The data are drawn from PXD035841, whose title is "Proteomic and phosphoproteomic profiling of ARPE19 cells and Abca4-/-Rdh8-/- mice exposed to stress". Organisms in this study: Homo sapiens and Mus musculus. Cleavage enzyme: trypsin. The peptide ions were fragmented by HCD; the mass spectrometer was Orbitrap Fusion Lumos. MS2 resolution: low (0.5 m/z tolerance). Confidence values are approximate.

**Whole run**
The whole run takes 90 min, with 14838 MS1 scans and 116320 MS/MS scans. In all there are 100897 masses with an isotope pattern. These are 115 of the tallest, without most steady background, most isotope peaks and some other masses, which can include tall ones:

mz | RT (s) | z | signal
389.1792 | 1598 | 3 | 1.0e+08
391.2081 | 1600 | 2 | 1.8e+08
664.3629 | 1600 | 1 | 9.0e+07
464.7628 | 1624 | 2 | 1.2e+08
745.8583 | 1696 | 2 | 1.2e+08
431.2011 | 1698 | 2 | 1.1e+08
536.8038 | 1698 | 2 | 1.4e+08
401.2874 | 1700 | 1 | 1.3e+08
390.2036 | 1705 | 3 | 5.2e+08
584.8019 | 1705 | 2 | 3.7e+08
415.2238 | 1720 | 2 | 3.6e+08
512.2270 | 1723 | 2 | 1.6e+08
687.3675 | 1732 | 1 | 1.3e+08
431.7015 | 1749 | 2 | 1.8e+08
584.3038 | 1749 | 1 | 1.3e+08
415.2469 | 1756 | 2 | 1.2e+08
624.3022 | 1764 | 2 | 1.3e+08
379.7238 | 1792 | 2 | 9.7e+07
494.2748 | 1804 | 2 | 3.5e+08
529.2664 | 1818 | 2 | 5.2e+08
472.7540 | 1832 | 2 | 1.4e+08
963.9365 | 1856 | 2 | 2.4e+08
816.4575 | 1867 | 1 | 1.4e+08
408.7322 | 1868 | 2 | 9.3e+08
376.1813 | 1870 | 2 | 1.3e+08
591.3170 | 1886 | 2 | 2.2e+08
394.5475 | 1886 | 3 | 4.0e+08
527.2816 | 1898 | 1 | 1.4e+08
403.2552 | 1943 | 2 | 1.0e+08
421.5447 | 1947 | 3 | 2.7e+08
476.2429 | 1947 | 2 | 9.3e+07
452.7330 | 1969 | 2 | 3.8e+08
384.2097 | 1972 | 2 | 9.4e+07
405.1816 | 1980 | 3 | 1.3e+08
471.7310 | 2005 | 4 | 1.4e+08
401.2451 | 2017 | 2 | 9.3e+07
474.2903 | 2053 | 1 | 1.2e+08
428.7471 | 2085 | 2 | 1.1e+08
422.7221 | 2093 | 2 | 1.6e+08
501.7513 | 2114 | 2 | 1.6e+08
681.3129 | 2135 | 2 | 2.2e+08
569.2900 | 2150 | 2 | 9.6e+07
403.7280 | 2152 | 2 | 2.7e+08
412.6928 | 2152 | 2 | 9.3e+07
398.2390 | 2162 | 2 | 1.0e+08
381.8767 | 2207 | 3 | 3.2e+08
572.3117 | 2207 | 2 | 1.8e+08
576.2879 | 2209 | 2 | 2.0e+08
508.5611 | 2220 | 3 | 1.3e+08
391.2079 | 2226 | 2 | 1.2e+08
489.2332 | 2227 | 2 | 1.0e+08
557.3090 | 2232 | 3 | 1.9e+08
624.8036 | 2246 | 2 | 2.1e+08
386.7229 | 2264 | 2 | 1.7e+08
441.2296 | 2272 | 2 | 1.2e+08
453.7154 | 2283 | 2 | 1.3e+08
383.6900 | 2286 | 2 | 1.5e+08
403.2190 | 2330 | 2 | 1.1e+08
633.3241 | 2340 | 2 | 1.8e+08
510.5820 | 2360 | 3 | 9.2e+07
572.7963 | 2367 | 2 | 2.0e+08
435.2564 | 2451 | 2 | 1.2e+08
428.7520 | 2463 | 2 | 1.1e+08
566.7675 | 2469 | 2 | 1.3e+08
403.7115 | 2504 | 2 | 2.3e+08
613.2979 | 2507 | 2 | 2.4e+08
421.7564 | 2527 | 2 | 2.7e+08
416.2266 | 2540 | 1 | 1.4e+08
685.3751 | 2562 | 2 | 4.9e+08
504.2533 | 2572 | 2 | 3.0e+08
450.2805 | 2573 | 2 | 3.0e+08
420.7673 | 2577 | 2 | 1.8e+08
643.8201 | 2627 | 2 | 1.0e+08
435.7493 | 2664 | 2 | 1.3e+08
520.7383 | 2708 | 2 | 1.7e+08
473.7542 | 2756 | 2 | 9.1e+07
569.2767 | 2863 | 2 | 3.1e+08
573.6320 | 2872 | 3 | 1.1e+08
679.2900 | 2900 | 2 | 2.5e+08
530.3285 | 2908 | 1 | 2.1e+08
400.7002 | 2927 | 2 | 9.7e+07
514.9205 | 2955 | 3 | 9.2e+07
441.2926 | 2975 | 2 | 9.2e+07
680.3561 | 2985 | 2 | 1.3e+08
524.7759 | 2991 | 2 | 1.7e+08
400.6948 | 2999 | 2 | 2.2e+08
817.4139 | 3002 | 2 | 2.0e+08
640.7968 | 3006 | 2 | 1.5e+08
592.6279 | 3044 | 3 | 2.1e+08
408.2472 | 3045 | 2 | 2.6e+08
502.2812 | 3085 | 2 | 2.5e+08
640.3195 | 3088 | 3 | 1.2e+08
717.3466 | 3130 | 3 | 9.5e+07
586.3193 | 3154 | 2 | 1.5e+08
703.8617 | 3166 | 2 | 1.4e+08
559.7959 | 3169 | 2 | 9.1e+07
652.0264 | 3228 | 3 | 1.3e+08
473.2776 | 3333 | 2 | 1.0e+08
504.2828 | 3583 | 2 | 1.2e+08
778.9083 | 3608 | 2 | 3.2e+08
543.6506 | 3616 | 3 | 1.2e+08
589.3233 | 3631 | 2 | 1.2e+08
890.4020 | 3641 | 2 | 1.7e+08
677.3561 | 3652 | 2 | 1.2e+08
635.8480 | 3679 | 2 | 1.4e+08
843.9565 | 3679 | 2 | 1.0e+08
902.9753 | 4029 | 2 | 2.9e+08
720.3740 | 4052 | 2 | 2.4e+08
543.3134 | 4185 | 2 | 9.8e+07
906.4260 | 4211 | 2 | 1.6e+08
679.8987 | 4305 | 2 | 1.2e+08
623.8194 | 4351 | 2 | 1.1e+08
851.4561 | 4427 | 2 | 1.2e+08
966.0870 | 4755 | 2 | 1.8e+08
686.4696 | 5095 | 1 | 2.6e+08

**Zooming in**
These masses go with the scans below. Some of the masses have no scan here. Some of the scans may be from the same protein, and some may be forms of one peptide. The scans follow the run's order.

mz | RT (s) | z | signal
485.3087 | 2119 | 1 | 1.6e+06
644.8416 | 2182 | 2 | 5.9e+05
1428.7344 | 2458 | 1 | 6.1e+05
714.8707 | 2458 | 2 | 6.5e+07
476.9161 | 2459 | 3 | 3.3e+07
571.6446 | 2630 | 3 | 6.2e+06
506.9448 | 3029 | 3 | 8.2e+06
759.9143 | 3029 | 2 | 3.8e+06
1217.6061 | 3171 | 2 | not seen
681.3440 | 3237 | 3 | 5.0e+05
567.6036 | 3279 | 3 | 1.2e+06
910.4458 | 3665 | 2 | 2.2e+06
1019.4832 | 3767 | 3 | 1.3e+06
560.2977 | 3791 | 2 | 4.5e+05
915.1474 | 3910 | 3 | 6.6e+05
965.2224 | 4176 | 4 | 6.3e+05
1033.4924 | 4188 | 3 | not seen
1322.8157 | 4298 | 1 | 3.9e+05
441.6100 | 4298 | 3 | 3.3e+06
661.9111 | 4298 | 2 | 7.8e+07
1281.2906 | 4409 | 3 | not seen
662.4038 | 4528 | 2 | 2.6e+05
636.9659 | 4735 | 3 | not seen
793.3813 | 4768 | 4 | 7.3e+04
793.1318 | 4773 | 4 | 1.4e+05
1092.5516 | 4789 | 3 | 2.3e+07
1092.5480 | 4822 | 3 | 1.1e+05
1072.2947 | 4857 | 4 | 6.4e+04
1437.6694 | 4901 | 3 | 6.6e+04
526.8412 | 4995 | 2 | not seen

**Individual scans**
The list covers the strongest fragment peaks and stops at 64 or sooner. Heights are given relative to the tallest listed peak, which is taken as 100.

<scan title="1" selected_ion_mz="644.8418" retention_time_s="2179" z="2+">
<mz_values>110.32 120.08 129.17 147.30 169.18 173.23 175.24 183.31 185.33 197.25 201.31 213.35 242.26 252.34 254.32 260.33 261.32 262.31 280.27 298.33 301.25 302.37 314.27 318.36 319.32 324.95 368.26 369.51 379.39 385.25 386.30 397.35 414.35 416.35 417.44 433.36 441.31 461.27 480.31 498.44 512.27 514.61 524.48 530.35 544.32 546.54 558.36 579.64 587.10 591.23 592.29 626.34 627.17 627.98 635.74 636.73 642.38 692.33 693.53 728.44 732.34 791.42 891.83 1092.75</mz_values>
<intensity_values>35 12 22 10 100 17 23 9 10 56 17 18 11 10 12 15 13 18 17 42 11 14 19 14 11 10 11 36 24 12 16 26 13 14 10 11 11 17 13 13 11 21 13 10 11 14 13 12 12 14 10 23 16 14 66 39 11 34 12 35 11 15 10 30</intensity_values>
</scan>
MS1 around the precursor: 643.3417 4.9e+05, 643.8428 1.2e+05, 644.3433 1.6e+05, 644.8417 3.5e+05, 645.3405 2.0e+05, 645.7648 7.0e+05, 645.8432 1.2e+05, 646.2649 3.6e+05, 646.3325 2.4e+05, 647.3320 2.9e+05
Proposed peptides:
- PVTVTVTNNTDK (prob. 0.99)
Explained peaks: 169.18 a2, 635.74 precursor-18^2, 197.25 b2, 298.33 b3, 692.33 y6, 1092.75 y10, 397.35 b4, 379.39 b4-18, 129.17 y1-18, 262.31 y2, 280.27 b3-18, 791.42 y7, 480.31 b5-18, 498.44 b5, 147.30 y1

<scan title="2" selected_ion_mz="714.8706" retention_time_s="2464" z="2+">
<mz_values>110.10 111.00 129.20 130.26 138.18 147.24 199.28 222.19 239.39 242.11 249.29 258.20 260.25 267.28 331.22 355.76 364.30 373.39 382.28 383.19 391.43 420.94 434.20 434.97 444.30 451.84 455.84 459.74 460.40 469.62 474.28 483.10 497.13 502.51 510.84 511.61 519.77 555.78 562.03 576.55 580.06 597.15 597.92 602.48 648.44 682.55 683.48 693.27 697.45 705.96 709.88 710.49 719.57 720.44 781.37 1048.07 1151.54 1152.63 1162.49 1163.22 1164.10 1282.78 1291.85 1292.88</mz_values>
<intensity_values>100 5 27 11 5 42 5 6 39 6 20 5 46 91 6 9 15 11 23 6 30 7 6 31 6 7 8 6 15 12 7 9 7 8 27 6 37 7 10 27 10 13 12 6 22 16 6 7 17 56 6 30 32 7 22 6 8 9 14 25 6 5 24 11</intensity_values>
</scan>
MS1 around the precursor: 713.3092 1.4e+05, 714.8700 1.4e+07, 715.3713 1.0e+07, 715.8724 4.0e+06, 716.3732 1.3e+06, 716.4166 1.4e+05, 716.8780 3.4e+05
Proposed peptides:
- HEDTNLASSTIIK (prob. 0.99)
Explained peaks: 267.28 b2, 705.96 precursor-18^2, 260.25 y2, 147.24 y1, 239.39 a2, 719.57 y7, 434.97 b8^2, 391.43 b7^2, 710.49 b6, 129.20 y1-18, 1291.85 y12, 382.28 b3, 648.44 y6, 781.37 b7, 249.29 b2-18, 364.30 b3-18, 597.15 b5, 373.39 y3, 1292.88 y12 13C, 355.76 b6^2, 483.10 b4, 1152.63 b11-17, 1151.54 b11-18, 720.44 y7 13C, 693.27 b6-17, 383.19 b3 13C, 1282.78 b12

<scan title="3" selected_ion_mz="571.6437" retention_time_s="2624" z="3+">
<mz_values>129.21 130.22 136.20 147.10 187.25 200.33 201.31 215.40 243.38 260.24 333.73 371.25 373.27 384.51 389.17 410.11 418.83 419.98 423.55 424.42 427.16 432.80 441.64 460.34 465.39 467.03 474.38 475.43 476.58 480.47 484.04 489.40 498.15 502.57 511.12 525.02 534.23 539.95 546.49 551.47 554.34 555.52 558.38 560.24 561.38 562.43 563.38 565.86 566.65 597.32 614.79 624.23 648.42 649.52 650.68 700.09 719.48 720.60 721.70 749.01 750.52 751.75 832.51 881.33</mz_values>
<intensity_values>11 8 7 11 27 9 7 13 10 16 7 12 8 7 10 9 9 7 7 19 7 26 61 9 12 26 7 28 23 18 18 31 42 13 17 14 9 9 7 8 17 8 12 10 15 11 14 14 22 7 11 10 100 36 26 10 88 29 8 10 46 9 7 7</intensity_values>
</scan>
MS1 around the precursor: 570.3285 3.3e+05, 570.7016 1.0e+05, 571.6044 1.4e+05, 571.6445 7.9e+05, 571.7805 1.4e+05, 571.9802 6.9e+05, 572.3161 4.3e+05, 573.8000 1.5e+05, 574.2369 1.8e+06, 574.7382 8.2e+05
Relative to scan 2, the neutral mass is about 284.18 Da heavier. Recurring here: scan 2's y1, y2, y3, y6 and y7. Moved by the same mass, divided by the ion's charge: that scan's b2 to 551.47 (b4 here), b5 to 881.33 (b7 here), b6^2 to 498.15 (b8^2 here).
Proposed peptides:
- IK[Carbamyl]HEDTNLASSTIIK (prob. 0.80)
Explained peaks: 648.42 y6, 719.48 y7, 441.64 b7^2, 498.15 b8^2, 649.52 y6 13C, 720.60 y7 13C, 187.25 y3^2, 260.24 y2, 561.38 y5, 565.86 precursor-18^3, 147.10 y1, 129.21 y1-18, 534.23 y14^3 or b4-17, 551.47 b4, 373.27 y3, 333.73 b5^2, 384.51 b6^2, 474.38 y4, 881.33 b7, 832.51 y8

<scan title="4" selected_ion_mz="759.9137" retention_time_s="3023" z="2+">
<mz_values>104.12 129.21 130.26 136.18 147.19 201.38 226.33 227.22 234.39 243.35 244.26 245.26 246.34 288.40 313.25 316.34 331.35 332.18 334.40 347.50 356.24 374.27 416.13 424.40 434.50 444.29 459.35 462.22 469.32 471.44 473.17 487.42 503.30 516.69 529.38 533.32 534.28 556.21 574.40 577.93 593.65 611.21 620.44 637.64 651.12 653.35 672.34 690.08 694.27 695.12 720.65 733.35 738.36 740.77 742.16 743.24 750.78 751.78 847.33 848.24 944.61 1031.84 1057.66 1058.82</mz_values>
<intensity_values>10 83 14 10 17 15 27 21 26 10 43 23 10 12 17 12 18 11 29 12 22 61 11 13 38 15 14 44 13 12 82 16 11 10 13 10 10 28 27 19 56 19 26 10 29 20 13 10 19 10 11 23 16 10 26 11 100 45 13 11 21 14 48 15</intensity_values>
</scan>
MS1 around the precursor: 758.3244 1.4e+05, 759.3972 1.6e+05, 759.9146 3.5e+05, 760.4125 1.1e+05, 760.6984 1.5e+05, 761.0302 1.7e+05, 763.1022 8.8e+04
Proposed peptides:
- MSDKPLNLSVSLSK (prob. 0.99)
Explained peaks: 750.78 precursor-18^2, 129.21 y1-18, 593.65 y11^2, 1057.66 y10, 462.22 b4, 434.50 y4, 651.12 y12^2, 620.44 y6, 234.39 y2, 733.35 y7, 147.19 y1, 1058.82 y10 13C, 444.29 b4-18, 529.38 y10^2, 672.34 b6, 424.40 y8^2, 347.50 y3, 533.32 y5

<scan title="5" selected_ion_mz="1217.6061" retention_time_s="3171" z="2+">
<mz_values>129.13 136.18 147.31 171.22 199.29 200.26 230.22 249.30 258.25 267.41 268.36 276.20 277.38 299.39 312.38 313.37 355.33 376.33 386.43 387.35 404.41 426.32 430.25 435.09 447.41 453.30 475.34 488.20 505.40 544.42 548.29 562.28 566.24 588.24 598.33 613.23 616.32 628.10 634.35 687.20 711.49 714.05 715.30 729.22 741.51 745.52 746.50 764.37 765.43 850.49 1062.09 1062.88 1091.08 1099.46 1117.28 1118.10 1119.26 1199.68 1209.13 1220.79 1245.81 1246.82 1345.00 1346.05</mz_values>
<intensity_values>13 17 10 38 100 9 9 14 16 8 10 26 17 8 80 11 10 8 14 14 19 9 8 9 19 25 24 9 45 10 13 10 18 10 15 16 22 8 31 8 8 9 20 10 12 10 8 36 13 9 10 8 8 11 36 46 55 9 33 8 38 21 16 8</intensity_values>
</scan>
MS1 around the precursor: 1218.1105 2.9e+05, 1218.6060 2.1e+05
Proposed peptides:
- VVLYSSDYYVKPVASEETQEK (prob. 0.99)
Explained peaks: 199.29 b2, 312.38 b3, 505.40 y4, 1245.81 y11, 171.22 a2, 764.37 b7, 1117.28 y10, 634.35 y5, 276.20 y2, 475.34 b4, 616.32 y5-18, 1246.82 y11 13C, 404.41 y3, 447.41 a4, 136.18 immonium Y, 258.25 y2-18, 1345.00 y12, 387.35 y3-17, 386.43 y3-18, 129.13 y1-18, 765.43 b7 13C, 1062.09 y18^2, 147.31 y1, 562.28 b5, 544.42 b5-18, 745.52 y6-18 or y13-18^2, 850.49 y7, 1346.05 y12 13C

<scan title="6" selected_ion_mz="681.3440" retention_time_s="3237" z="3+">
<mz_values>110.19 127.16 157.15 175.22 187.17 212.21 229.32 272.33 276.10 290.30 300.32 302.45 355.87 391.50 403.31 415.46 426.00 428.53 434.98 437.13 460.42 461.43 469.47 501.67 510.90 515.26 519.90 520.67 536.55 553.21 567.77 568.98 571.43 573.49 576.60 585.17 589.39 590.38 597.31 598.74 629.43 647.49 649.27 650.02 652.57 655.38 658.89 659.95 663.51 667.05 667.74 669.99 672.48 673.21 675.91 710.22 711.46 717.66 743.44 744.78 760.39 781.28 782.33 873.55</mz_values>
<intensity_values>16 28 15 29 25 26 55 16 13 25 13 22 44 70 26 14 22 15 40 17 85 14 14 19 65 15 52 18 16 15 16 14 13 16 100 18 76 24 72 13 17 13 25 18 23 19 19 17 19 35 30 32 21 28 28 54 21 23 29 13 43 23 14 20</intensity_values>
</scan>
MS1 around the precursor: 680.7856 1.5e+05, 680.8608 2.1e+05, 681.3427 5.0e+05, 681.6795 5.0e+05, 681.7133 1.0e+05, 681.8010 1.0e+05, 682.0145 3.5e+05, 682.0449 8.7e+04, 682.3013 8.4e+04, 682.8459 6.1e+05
Relative to scan 2, this peptide measures about 613.28 Da heavier. Shared peaks include scan 2's b5, b6^2, b7^2 and b8^2. Shifted by that mass: that scan's y1 to 760.39 (y6 here), y2 to 873.55 (y7 here).
Proposed peptides:
- HEDTNLASSTIIK[Carbamyl]EGIDR (prob. 0.90)
Explained peaks: 460.42 y4, 589.39 y5, 597.31 b5, 391.50 b7^2, 519.90 b10-18^2, 355.87 b6^2, 760.39 y6, 434.98 b8^2, 667.05 y12^2, 743.44 y6-17, 175.22 y1, 403.31 y3, 290.30 y2, 590.38 y5 13C, 873.55 y7, 110.19 immonium H, 157.15 y1-18, 469.47 b9-18^2, 461.43 y4 13C

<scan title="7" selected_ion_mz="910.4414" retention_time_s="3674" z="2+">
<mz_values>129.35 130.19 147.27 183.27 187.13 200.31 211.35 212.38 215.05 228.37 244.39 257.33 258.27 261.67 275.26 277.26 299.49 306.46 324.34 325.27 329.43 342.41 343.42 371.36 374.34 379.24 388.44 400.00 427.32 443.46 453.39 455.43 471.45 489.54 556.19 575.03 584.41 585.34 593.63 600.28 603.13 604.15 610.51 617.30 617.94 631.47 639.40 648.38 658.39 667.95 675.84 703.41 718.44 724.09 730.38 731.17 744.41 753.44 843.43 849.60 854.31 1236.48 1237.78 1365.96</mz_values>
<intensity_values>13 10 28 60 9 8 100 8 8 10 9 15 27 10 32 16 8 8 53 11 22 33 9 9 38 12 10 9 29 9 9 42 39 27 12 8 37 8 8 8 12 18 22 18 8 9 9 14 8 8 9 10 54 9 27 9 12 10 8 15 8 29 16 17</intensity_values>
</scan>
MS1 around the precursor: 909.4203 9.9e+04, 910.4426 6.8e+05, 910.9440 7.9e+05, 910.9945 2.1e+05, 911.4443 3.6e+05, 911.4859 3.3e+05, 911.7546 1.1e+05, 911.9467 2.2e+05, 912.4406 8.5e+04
Proposed peptides:
- LPLMEC[Carbamidomethyl]VQMTQDVQK (prob. 0.99)
Explained peaks: 211.35 b2, 183.27 a2, 718.44 y6, 324.34 b3, 455.43 b4, 374.34 y3, 584.41 b5, 275.26 y2, 427.32 a4, 147.27 y1, 489.54 y8^2 or y4, 258.27 y2-17, 617.30 y5, 257.33 y2-18, 849.60 y7, 744.41 b6, 843.43 b7, 585.34 b5 13C, 306.46 b3-18

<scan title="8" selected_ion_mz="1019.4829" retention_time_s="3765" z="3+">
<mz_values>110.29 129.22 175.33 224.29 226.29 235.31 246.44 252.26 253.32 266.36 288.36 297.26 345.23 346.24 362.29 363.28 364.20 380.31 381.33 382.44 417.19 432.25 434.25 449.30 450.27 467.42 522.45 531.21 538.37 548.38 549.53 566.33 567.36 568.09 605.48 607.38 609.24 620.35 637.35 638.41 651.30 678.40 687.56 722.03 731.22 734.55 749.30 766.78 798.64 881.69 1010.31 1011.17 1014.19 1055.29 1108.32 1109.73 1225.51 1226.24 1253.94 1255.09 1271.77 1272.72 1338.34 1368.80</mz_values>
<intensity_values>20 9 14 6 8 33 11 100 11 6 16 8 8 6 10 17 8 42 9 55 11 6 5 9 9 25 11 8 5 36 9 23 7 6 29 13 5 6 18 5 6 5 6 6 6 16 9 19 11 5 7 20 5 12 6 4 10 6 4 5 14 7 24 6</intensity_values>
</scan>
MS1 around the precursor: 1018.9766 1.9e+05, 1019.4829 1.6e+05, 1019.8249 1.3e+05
Proposed peptides:
- LMHPQPEDPAKESVQ[Deamidated]DENLVFEEFAR (prob. 0.60)
- LMHPQPEDPAKESVQDEN[Deamidated]LVFEEFAR (prob. 0.30)
Explained peaks, taking the likeliest candidate: 382.44 b3, 1338.34 y23^2, 110.29 immonium H, 175.33 y1, 607.38 b5, 1055.29 y18^2, 246.44 y2, 522.45 y4, 798.64 y6, 449.30 y7^2, 1368.80 y11, 722.03 b13-18^2, 731.22 b13^2, 1253.94 y10

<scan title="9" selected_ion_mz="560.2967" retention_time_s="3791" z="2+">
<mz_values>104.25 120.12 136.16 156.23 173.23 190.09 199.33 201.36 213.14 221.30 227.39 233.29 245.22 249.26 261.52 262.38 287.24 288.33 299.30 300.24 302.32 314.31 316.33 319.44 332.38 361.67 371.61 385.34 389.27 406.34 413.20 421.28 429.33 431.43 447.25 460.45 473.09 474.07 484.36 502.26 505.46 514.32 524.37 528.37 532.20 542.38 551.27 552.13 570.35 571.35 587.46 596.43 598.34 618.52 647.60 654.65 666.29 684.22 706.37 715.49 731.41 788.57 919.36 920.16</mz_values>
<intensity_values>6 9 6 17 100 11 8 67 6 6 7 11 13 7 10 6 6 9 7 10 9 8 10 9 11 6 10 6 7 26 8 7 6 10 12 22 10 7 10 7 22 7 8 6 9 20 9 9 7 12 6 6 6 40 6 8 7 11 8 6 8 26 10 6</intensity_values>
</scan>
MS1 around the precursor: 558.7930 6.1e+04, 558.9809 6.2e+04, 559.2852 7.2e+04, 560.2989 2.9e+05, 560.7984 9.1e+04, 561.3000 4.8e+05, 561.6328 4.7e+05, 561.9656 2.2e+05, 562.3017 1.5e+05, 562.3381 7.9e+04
Proposed peptides:
- TVMGILVSYH (prob. 0.99)
Explained peaks: 173.23 a2, 201.36 b2, 618.52 y5, 406.34 y3, 788.57 y7, 460.45 y8^2, 505.46 y4, 156.23 y1, 332.38 b3, 484.36 b5-18, 319.44 y2, 551.27 precursor-18^2, 302.32 y2-17, 314.31 b3-18, 136.16 immonium Y, 104.25 immonium M

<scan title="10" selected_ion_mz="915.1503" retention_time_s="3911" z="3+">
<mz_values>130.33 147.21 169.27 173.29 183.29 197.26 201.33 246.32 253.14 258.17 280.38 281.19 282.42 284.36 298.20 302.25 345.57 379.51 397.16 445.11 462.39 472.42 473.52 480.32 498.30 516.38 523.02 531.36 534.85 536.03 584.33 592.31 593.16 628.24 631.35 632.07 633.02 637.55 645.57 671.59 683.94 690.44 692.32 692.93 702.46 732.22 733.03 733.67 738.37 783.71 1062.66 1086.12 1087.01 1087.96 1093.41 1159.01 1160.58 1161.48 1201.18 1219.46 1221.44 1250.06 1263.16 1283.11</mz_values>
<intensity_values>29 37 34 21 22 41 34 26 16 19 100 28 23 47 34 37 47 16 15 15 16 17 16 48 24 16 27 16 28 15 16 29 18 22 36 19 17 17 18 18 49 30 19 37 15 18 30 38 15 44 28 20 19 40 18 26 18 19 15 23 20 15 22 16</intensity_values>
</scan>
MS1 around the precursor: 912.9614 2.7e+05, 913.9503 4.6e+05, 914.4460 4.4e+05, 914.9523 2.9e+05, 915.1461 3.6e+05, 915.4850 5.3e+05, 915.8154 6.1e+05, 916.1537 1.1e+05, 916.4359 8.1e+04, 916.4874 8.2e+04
Proposed peptides:
- EIYFHGEPIPVTVTVTNNTDK[Carbamyl]VVK (prob. 0.85)
Explained peaks: 345.57 y3 or b5^2, 783.71 b14-18^2, 147.21 y1, 631.35 y5, 690.44 b5, 733.03 b13-18^2, 592.31 b10^2, 246.32 y2, 173.29 y3^2, 692.32 b12^2, 1160.58 y10, 516.38 y4, 531.36 y9^2, 1250.06 b22^2

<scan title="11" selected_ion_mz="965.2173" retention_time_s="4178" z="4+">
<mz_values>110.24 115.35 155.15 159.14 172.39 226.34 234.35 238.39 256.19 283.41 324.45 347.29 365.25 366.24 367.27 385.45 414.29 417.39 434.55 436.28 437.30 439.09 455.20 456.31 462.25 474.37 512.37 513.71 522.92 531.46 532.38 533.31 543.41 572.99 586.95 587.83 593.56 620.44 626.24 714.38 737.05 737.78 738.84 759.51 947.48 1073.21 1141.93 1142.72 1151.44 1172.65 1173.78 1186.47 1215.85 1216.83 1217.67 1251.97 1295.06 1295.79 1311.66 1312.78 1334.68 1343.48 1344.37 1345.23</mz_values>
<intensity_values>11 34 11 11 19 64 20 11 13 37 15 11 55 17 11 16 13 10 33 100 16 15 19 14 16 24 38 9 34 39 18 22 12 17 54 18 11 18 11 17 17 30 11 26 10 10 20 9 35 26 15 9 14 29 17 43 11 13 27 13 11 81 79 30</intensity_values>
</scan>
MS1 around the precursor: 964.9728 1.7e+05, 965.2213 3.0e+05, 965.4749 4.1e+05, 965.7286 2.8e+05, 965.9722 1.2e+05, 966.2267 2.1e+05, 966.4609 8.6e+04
Relative to scan 4, this peptide measures about 2339.03 Da heavier. The peaks in common include that scan's y2, y3, y4 and y6.
Proposed peptides:
- VQHAPPEMGPQPSAEASWQFFM[Oxidation]SDKPLN[Deamidated]LSVSLSK (prob. 0.55)
- VQHAPPEMGPQPSAEASWQ[Deamidated]FFM[Oxidation]SDKPLNLSVSLSK (prob. 0.30)
Explained peaks, taking the likeliest candidate: 436.28 b4, 1343.48 y24^2, 365.25 b3, 586.95 b11^2, 1251.97 y22^2, 1151.44 y20^2, 522.92 b10^2, 434.55 y4, 1172.65 b11, 759.51 b7, 474.37 b9^2, 533.31 y5 or b5, 1141.93 y31^3, 234.35 y2, 620.44 y6, 714.38 b14^2, 366.24 b3 13C, 437.30 b4 13C, 1173.78 b11 13C, 159.14 immonium W, 347.29 y3, 110.24 immonium H, 1295.06 y23^2, 417.39 y4-17, 947.48 b9

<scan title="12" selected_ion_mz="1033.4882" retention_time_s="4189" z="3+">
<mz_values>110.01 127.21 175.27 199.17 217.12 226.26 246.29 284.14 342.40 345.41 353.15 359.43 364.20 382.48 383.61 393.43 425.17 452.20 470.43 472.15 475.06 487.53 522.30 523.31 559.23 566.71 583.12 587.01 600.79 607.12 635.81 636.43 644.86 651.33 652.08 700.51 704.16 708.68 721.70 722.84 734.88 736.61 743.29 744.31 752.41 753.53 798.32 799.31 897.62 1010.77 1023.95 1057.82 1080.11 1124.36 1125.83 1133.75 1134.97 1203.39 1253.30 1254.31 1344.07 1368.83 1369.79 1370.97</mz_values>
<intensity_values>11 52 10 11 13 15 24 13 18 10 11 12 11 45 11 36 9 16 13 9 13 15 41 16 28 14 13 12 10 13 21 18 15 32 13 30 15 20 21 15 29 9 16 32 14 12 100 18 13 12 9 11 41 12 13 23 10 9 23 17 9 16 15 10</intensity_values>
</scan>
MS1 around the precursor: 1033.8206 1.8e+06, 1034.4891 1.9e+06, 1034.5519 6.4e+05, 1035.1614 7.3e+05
Proposed peptides:
- LMHPQPEDPAK[Carbamyl]ESVQDENLVFEEFAR (prob. 0.90)
Explained peaks: 798.32 y6 or y13^2, 382.48 b3, 522.30 y4, 393.43 y3, 651.33 y5, 734.88 b19^3, 246.29 y2, 1133.75 y19^2, 1368.83 y11, 523.31 y4 13C, 1369.79 y11 13C, 752.41 b13^2, 475.06 b8^2, 897.62 y7 or y15-18^2, 217.12 a2, 1010.77 y8, 110.01 immonium H, 383.61 b3 13C, 364.20 b3-18, 175.27 y1

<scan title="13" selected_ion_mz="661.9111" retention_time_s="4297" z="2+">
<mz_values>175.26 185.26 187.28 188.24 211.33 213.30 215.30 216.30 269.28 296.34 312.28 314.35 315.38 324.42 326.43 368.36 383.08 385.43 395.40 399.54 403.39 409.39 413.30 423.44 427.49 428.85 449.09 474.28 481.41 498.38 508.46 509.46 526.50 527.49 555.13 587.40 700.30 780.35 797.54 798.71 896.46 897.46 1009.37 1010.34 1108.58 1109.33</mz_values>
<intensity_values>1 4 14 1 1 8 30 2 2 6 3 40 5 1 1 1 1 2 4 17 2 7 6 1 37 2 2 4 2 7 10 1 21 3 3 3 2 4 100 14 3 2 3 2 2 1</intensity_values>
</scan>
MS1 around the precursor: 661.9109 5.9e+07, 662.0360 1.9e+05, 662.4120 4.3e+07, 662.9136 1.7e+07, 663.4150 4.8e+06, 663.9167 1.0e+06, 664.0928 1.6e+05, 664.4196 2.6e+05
Proposed peptides:
- TLVLVPLLANNR (prob. 0.99)
Explained peaks: 797.54 y7, 314.35 b3, 427.49 b4, 215.30 b2, 526.50 b5, 399.54 y7^2 or a4, 187.28 a2, 798.71 y7 13C, 508.46 b5-18, 409.39 b4-18, 498.38 a5, 296.34 b3-18, 474.28 y4, 587.40 y5, 527.49 b5 13C, 896.46 y8, 555.13 y10^2, 449.09 y8^2, 385.43 y3-18, 897.46 y8 13C, 175.26 y1, 509.46 b5-18 13C

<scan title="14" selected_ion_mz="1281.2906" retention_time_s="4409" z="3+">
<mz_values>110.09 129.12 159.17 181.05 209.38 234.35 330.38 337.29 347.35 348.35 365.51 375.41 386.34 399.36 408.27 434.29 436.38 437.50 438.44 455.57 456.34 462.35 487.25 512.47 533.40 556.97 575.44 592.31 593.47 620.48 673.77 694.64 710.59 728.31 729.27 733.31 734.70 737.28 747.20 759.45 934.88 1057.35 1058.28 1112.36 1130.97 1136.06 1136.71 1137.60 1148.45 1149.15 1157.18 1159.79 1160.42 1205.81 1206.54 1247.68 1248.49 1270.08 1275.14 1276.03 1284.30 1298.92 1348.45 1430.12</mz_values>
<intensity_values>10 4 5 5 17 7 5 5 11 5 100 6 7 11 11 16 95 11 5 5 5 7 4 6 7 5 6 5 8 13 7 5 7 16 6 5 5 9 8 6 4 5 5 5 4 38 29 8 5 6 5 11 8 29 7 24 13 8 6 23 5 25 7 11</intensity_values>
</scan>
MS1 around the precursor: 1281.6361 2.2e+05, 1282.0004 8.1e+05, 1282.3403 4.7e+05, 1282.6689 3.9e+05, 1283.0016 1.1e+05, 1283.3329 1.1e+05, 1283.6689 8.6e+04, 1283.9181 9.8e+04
Proposed peptides:
- VQHAPPEMGPQPSAEASWQ[Deamidated]FFMSDKPLNLSVSLSK (prob. 0.25)
- VQHAPPEMGPQPSAEASWQFFMSDKPLN[Deamidated]LSVSLSK (prob. 0.20)
- VQHAPPEMGPQ[Deamidated]PSAEASWQFFMSDKPLNLSVSLSK (prob. 0.15)
- VQHAPPEMGPQPSAEASWQFFMSDKPLNLSVSLSK isolated at M+1 (prob. 0.15)
Explained peaks, taking the likeliest candidate: 365.51 b3, 436.38 b4, 1136.71 y31^3, 1205.81 y33^3, 434.29 y4, 620.48 y6, 408.27 a4, 347.35 y3, 437.50 b4 13C, 110.09 immonium H, 593.47 y11^2, 234.35 y2, 759.45 b7, 159.17 immonium W, 330.38 y3-17, 694.64 y13^2, 337.29 a3, 129.12 y1-18

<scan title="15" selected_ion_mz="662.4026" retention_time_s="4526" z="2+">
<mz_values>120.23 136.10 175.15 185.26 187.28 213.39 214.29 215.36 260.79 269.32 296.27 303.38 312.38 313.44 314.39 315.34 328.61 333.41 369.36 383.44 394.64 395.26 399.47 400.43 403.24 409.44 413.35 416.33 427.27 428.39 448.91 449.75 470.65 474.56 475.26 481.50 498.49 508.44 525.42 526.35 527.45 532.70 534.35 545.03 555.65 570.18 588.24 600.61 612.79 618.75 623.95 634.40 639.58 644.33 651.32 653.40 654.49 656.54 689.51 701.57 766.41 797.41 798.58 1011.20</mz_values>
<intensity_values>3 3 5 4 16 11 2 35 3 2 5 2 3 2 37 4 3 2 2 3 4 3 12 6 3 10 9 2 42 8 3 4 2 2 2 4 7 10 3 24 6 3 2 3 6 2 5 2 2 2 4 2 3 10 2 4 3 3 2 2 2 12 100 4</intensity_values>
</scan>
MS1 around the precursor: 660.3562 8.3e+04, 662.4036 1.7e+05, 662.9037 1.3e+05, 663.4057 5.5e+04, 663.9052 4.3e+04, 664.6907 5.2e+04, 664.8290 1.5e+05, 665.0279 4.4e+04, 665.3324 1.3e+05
Compared with scan 13, this peptide measures about 0.98 Da heavier. The peaks in common include that scan's b2, b3, b4, b5 and y1.
Proposed peptides:
- TLVLVPLLANN[Deamidated]R (prob. 0.65)
- TLVLVPLLAN[Deamidated]NR (prob. 0.15)
Explained peaks, taking the likeliest candidate: 798.58 y7, 427.27 b4, 314.39 b3, 215.36 b2, 526.35 b5, 187.28 a2, 399.47 a4, 409.44 b4-18, 508.44 b5-18, 428.39 b4 13C, 498.49 a5, 527.45 b5 13C, 296.27 b3-18, 175.15 y1, 588.24 y5, 475.26 y4, 701.57 y6

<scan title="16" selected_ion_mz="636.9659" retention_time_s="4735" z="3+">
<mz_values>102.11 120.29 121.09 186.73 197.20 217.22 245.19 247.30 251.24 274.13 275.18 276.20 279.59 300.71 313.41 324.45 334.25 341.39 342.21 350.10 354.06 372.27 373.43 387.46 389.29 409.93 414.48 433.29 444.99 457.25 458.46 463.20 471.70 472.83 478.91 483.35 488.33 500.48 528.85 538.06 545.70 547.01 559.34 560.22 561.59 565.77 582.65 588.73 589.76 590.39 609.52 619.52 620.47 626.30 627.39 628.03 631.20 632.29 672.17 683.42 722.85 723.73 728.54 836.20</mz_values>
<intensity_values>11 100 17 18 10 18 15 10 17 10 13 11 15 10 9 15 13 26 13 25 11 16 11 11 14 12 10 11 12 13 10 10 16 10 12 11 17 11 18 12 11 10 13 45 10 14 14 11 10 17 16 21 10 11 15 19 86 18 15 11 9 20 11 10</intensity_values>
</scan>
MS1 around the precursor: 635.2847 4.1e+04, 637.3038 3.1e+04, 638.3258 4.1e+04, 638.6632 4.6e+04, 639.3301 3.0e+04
Proposed peptides:
- MFAIYDGFEGFAN[Deamidated]GQIK (prob. 0.35)
Explained peaks: 120.29 immonium F, 560.22 y5, 350.10 b3, 723.73 y13^2 or b13-18^2, 626.30 b5, 463.20 b4

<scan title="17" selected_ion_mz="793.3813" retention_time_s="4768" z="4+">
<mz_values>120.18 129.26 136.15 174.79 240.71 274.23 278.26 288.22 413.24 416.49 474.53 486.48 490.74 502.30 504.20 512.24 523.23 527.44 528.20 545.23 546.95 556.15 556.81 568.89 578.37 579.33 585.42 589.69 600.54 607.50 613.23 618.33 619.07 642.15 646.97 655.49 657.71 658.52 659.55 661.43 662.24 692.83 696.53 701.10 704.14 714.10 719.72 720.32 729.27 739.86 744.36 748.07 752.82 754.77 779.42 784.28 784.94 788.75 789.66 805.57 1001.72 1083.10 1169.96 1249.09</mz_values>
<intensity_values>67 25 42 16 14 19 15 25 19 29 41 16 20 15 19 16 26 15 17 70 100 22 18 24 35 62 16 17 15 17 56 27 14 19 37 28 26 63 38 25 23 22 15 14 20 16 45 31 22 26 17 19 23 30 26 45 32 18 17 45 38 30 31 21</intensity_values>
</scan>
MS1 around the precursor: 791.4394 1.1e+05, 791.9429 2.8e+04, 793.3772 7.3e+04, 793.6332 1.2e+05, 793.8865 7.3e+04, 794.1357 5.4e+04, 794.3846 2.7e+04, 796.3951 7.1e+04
Proposed peptides:
- GNKPDFHLAMPTEQAESFYNSFLEQLR isolated at M+1 (prob. 0.60)
- GNKPDFHLAMPTEQ[Deamidated]AESFYNSFLEQLR (prob. 0.20)
Explained peaks, taking the likeliest candidate: 546.95 b15^3, 545.23 y4, 120.18 immonium F, 658.52 y5, 719.72 b13^2, 784.28 b14^2, 805.57 y6, 136.15 immonium Y, 1169.96 y9, 416.49 y3, 655.49 b12^2, 523.23 b14^3, 779.42 b7-17, 288.22 y2, 504.20 y8^2, 585.42 y9^2, 512.24 b5, 527.44 y4-18, 619.07 b17^3

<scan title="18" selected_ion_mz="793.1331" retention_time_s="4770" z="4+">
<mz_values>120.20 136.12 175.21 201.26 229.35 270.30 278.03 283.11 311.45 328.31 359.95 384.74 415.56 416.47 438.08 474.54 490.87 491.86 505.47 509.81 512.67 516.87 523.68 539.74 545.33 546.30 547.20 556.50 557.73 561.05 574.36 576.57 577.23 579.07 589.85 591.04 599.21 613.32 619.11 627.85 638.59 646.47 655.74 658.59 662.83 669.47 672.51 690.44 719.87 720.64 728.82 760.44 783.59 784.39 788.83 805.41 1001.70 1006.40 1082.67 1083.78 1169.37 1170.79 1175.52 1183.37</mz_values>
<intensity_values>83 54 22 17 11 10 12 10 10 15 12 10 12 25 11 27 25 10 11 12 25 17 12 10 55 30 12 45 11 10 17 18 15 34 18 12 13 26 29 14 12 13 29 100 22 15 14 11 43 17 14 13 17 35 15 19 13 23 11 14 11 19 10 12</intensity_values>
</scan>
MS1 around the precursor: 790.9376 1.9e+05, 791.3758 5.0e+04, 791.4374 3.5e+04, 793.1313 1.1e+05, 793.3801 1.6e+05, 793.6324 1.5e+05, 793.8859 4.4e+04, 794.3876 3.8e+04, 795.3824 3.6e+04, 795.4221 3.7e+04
Proposed peptides:
- GNKPDFHLAMPTEQAESFYNSFLEQLR (prob. 0.99)
Explained peaks: 658.59 y5, 120.20 immonium F, 545.33 y4, 136.12 immonium Y, 556.50 b10^2, 719.87 b13^2, 655.74 b12^2, 490.87 b9^2, 416.47 y3, 175.21 y1, 805.41 y6, 589.85 b16^3, 788.83 precursor-18^4, 1183.37 b21^2, 1082.67 b19^2, 270.30 y2-18

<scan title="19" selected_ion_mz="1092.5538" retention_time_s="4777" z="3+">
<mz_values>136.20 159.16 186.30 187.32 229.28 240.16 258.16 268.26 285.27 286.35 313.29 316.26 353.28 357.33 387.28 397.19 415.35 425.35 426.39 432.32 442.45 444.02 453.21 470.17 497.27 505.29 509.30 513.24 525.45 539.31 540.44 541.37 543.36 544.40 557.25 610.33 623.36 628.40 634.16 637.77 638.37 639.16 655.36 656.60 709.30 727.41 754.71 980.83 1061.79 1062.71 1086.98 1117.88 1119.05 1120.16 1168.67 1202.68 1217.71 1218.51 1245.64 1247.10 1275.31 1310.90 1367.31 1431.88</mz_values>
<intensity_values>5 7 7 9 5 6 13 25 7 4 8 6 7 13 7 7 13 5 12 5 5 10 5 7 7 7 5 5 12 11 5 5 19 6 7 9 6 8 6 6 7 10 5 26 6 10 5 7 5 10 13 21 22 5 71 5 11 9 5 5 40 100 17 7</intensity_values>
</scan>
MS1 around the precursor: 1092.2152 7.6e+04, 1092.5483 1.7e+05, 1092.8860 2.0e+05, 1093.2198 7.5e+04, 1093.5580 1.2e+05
Proposed peptides: not identified

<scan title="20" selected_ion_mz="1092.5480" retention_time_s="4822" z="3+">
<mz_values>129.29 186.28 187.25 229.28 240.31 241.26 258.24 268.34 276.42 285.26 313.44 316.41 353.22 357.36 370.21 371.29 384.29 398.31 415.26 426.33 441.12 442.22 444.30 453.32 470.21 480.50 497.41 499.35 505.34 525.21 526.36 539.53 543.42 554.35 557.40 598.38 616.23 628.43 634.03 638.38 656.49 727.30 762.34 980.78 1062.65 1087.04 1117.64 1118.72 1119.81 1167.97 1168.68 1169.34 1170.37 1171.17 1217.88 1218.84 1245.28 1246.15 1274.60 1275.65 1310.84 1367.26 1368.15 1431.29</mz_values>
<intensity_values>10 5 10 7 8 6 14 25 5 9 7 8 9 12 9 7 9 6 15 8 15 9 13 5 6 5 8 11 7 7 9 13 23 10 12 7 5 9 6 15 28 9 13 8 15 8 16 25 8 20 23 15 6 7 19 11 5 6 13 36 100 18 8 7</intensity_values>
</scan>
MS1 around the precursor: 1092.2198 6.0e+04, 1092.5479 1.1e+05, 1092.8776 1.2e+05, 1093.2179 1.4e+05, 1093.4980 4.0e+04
Compared with scan 5, this peptide measures about 841.42 Da heavier. Shared peaks include that scan's y2, y4 and y10.
Proposed peptides:
- VSVEQIAN[Deamidated]VVLYSSDYYVKPVASEETQEK (prob. 0.55)
- VSVEQIANVVLYSSDYYVKPVASEETQEK isolated at M+1 (prob. 0.15)
Explained peaks, taking the likeliest candidate: 1310.84 y23^2, 656.49 b6, 268.34 b3-18, 1118.72 y19^2, 543.42 b5, 1167.97 y20^2, 1217.88 y21^2, 1367.26 y24^2, 1117.64 y10, 415.26 b4, 638.38 b6-18, 1169.34 b21-18^2, 258.24 a3 or y2-18, 129.29 y1-18, 187.25 b2, 628.43 a6, 727.30 b7, 526.36 b5-17, 980.78 y17^2, 505.34 y4, 1431.29 y25^2, 525.21 b5-18, 276.42 y2

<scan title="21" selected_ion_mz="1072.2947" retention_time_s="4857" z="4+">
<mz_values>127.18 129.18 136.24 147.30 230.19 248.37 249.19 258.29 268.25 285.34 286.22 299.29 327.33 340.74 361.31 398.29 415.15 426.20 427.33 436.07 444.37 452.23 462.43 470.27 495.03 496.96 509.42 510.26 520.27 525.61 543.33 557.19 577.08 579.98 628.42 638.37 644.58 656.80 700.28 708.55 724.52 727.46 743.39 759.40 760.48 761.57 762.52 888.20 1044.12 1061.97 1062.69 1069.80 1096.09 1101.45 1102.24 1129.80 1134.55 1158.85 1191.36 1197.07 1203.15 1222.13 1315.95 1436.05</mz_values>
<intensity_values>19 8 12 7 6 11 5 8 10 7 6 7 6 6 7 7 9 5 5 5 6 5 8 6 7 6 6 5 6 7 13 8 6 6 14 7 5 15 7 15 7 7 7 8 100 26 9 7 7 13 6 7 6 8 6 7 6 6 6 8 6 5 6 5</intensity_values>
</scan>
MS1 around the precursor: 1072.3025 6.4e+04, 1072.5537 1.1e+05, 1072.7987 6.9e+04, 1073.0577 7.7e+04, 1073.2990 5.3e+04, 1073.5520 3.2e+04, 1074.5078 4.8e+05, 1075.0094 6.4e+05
Proposed peptides:
- VSVEQIANVVLYSSDYYVKPVASEETQEK[Carbamyl]VQPNSTLTK (prob. 0.40)
Explained peaks: 760.48 y7, 761.57 y7 13C, 708.55 y12^2, 628.42 a6, 543.33 b5, 136.24 immonium Y, 248.37 y2, 268.25 b3-18, 415.15 b4, 129.18 y1-18, 462.43 y4, 258.29 a3, 727.46 b7, 147.30 y1, 638.37 b6-18, 361.31 y3, 888.20 y15^2, 743.39 y7-17, 230.19 y2-18, 579.98 y10^2, 1158.85 y10, 1315.95 b12, 444.37 y4-18, 644.58 y11^2

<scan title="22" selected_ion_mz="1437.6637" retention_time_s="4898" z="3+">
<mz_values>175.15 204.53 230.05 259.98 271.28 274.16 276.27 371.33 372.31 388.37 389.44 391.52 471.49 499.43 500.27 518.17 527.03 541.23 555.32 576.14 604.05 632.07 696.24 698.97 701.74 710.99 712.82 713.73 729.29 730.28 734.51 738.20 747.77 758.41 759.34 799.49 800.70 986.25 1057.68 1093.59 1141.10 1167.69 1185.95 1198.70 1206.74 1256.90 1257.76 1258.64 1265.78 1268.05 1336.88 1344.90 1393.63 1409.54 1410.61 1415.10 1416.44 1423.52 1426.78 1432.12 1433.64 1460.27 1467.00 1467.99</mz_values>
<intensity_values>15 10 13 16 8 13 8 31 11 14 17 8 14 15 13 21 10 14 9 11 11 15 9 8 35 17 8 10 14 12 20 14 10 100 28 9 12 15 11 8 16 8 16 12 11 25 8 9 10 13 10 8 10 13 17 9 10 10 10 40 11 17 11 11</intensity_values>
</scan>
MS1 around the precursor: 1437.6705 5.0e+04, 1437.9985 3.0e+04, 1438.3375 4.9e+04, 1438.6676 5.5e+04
Proposed peptides:
- EMQENDASM[Oxidation]QNVVFDYLHATAFQ[Deamidated]GTPLAQAVEGPSENVR (prob. 0.35)
- EMQENDASM[Oxidation]QNVVFDYLHATAFQGTPLAQAVEGPSENVR isolated at M+1 (prob. 0.20)
- EMQENDASM[Oxidation]QNVVFDYLHATAFQGTPLAQ[Deamidated]AVEGPSENVR (prob. 0.10)
Explained peaks, taking the likeliest candidate: 758.41 y7, 1432.12 precursor-18^3, 701.74 y6, 371.33 y3-17 or b3-18, 759.34 y7 13C, 1256.90 y12, 518.17 b4, 1410.61 y26^2, 1141.10 y22^2, 499.43 y4-18, 175.15 y1, 388.37 y3, 729.29 b6-18, 274.16 y2, 1057.68 y10, 1467.00 y14, 1467.99 y14 13C, 1423.52 b25^2, 1336.88 y25^2, 1393.63 b12, 1257.76 y12 13C, 1167.69 y11-18

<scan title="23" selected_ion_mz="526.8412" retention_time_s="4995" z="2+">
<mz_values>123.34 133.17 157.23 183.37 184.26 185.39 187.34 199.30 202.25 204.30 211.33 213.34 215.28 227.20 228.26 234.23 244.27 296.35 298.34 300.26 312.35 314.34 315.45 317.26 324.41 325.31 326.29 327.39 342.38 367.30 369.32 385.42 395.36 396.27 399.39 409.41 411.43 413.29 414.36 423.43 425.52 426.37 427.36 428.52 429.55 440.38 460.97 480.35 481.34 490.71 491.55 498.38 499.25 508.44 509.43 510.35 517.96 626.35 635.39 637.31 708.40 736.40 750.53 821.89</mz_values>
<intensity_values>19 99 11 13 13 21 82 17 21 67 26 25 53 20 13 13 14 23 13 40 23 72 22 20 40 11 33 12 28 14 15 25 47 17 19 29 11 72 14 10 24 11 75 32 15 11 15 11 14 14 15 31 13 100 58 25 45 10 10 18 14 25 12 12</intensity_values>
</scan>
Against scan 13, this peptide measures about 270.14 Da lighter. Shared peaks include scan 13's b2, b3 and b4. Moved by the same mass: scan 13's y4 to 204.30 (y2 here), y5 to 317.26 (y3 here), y8 to 626.35 (y6 here).
Proposed peptides:
- TLVLVPLLAN (prob. 0.99)
Explained peaks: 508.44 b5-18, 133.17 y1, 187.34 a2, 427.36 b4, 314.34 b3, 204.30 y2, 215.28 b2, 517.96 precursor-18^2, 300.26 y3-17, 409.41 b4-18, 296.35 b3-18, 317.26 y3, 399.39 a4, 626.35 y6

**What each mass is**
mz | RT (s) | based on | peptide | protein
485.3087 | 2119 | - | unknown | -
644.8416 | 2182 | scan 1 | PVTVTVTNNTDK | Sag
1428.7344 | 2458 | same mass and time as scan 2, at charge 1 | HEDTNLASSTIIK | Sag
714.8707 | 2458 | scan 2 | HEDTNLASSTIIK | Sag
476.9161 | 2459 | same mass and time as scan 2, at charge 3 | HEDTNLASSTIIK | Sag
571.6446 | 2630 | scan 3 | IK[Carbamyl]HEDTNLASSTIIK (uncertain) | Sag, if the peptide is right
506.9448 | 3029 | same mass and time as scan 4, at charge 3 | MSDKPLNLSVSLSK | Sag
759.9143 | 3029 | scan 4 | MSDKPLNLSVSLSK | Sag
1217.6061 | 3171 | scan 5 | VVLYSSDYYVKPVASEETQEK | Sag
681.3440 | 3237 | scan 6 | HEDTNLASSTIIK[Carbamyl]EGIDR | Sag
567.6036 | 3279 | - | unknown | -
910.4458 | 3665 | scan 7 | LPLMEC[Carbamidomethyl]VQMTQDVQK | Pfkp
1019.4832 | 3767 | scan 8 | LMHPQPEDPAKESVQ[Deamidated]DENLVFEEFAR (site uncertain) | Sag
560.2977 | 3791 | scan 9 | TVMGILVSYH | Sag
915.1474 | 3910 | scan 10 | EIYFHGEPIPVTVTVTNNTDK[Carbamyl]VVK | Sag
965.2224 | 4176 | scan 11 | VQHAPPEMGPQPSAEASWQFFM[Oxidation]SDKPLN[Deamidated]LSVSLSK (site uncertain) | Sag
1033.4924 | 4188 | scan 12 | LMHPQPEDPAK[Carbamyl]ESVQDENLVFEEFAR | Sag
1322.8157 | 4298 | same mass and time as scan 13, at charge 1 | TLVLVPLLANNR | Sag
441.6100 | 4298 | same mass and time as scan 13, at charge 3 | TLVLVPLLANNR | Sag
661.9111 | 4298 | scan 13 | TLVLVPLLANNR | Sag
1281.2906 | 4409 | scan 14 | VQHAPPEMGPQPSAEASWQ[Deamidated]FFMSDKPLNLSVSLSK (only a guess) | Sag, if the peptide is right
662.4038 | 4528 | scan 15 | TLVLVPLLANN[Deamidated]R (site uncertain) | Sag
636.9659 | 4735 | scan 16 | MFAIYDGFEGFAN[Deamidated]GQIK (only a guess) | Pfkp, if the peptide is right
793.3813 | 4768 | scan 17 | GNKPDFHLAMPTEQAESFYNSFLEQLR isolated at M+1 (uncertain) | Dtd1
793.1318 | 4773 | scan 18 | GNKPDFHLAMPTEQAESFYNSFLEQLR | Dtd1
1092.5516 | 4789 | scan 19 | unknown | -
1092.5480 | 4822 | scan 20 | VSVEQIAN[Deamidated]VVLYSSDYYVKPVASEETQEK (uncertain) | Sag, if the peptide is right
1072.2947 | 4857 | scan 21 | VSVEQIANVVLYSSDYYVKPVASEETQEK[Carbamyl]VQPNSTLTK (only a guess) | Sag, if the peptide is right
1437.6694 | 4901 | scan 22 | EMQENDASM[Oxidation]QNVVFDYLHATAFQ[Deamidated]GTPLAQAVEGPSENVR (only a guess) | Uqcrc1, if the peptide is right
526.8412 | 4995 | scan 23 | TLVLVPLLAN | Sag

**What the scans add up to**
- Scans 1, 2, 4, 5, 6, 8, 9, 10, 11, 12, 13, 15 and 23: 11 peptides of S-arrestin (Sag, P20443). These scans cover residues 178-236, 248-268, 278-289, 302-329 and 356-381 of its 403 residues. Scans 3, 14, 20 and 21 may belong here too.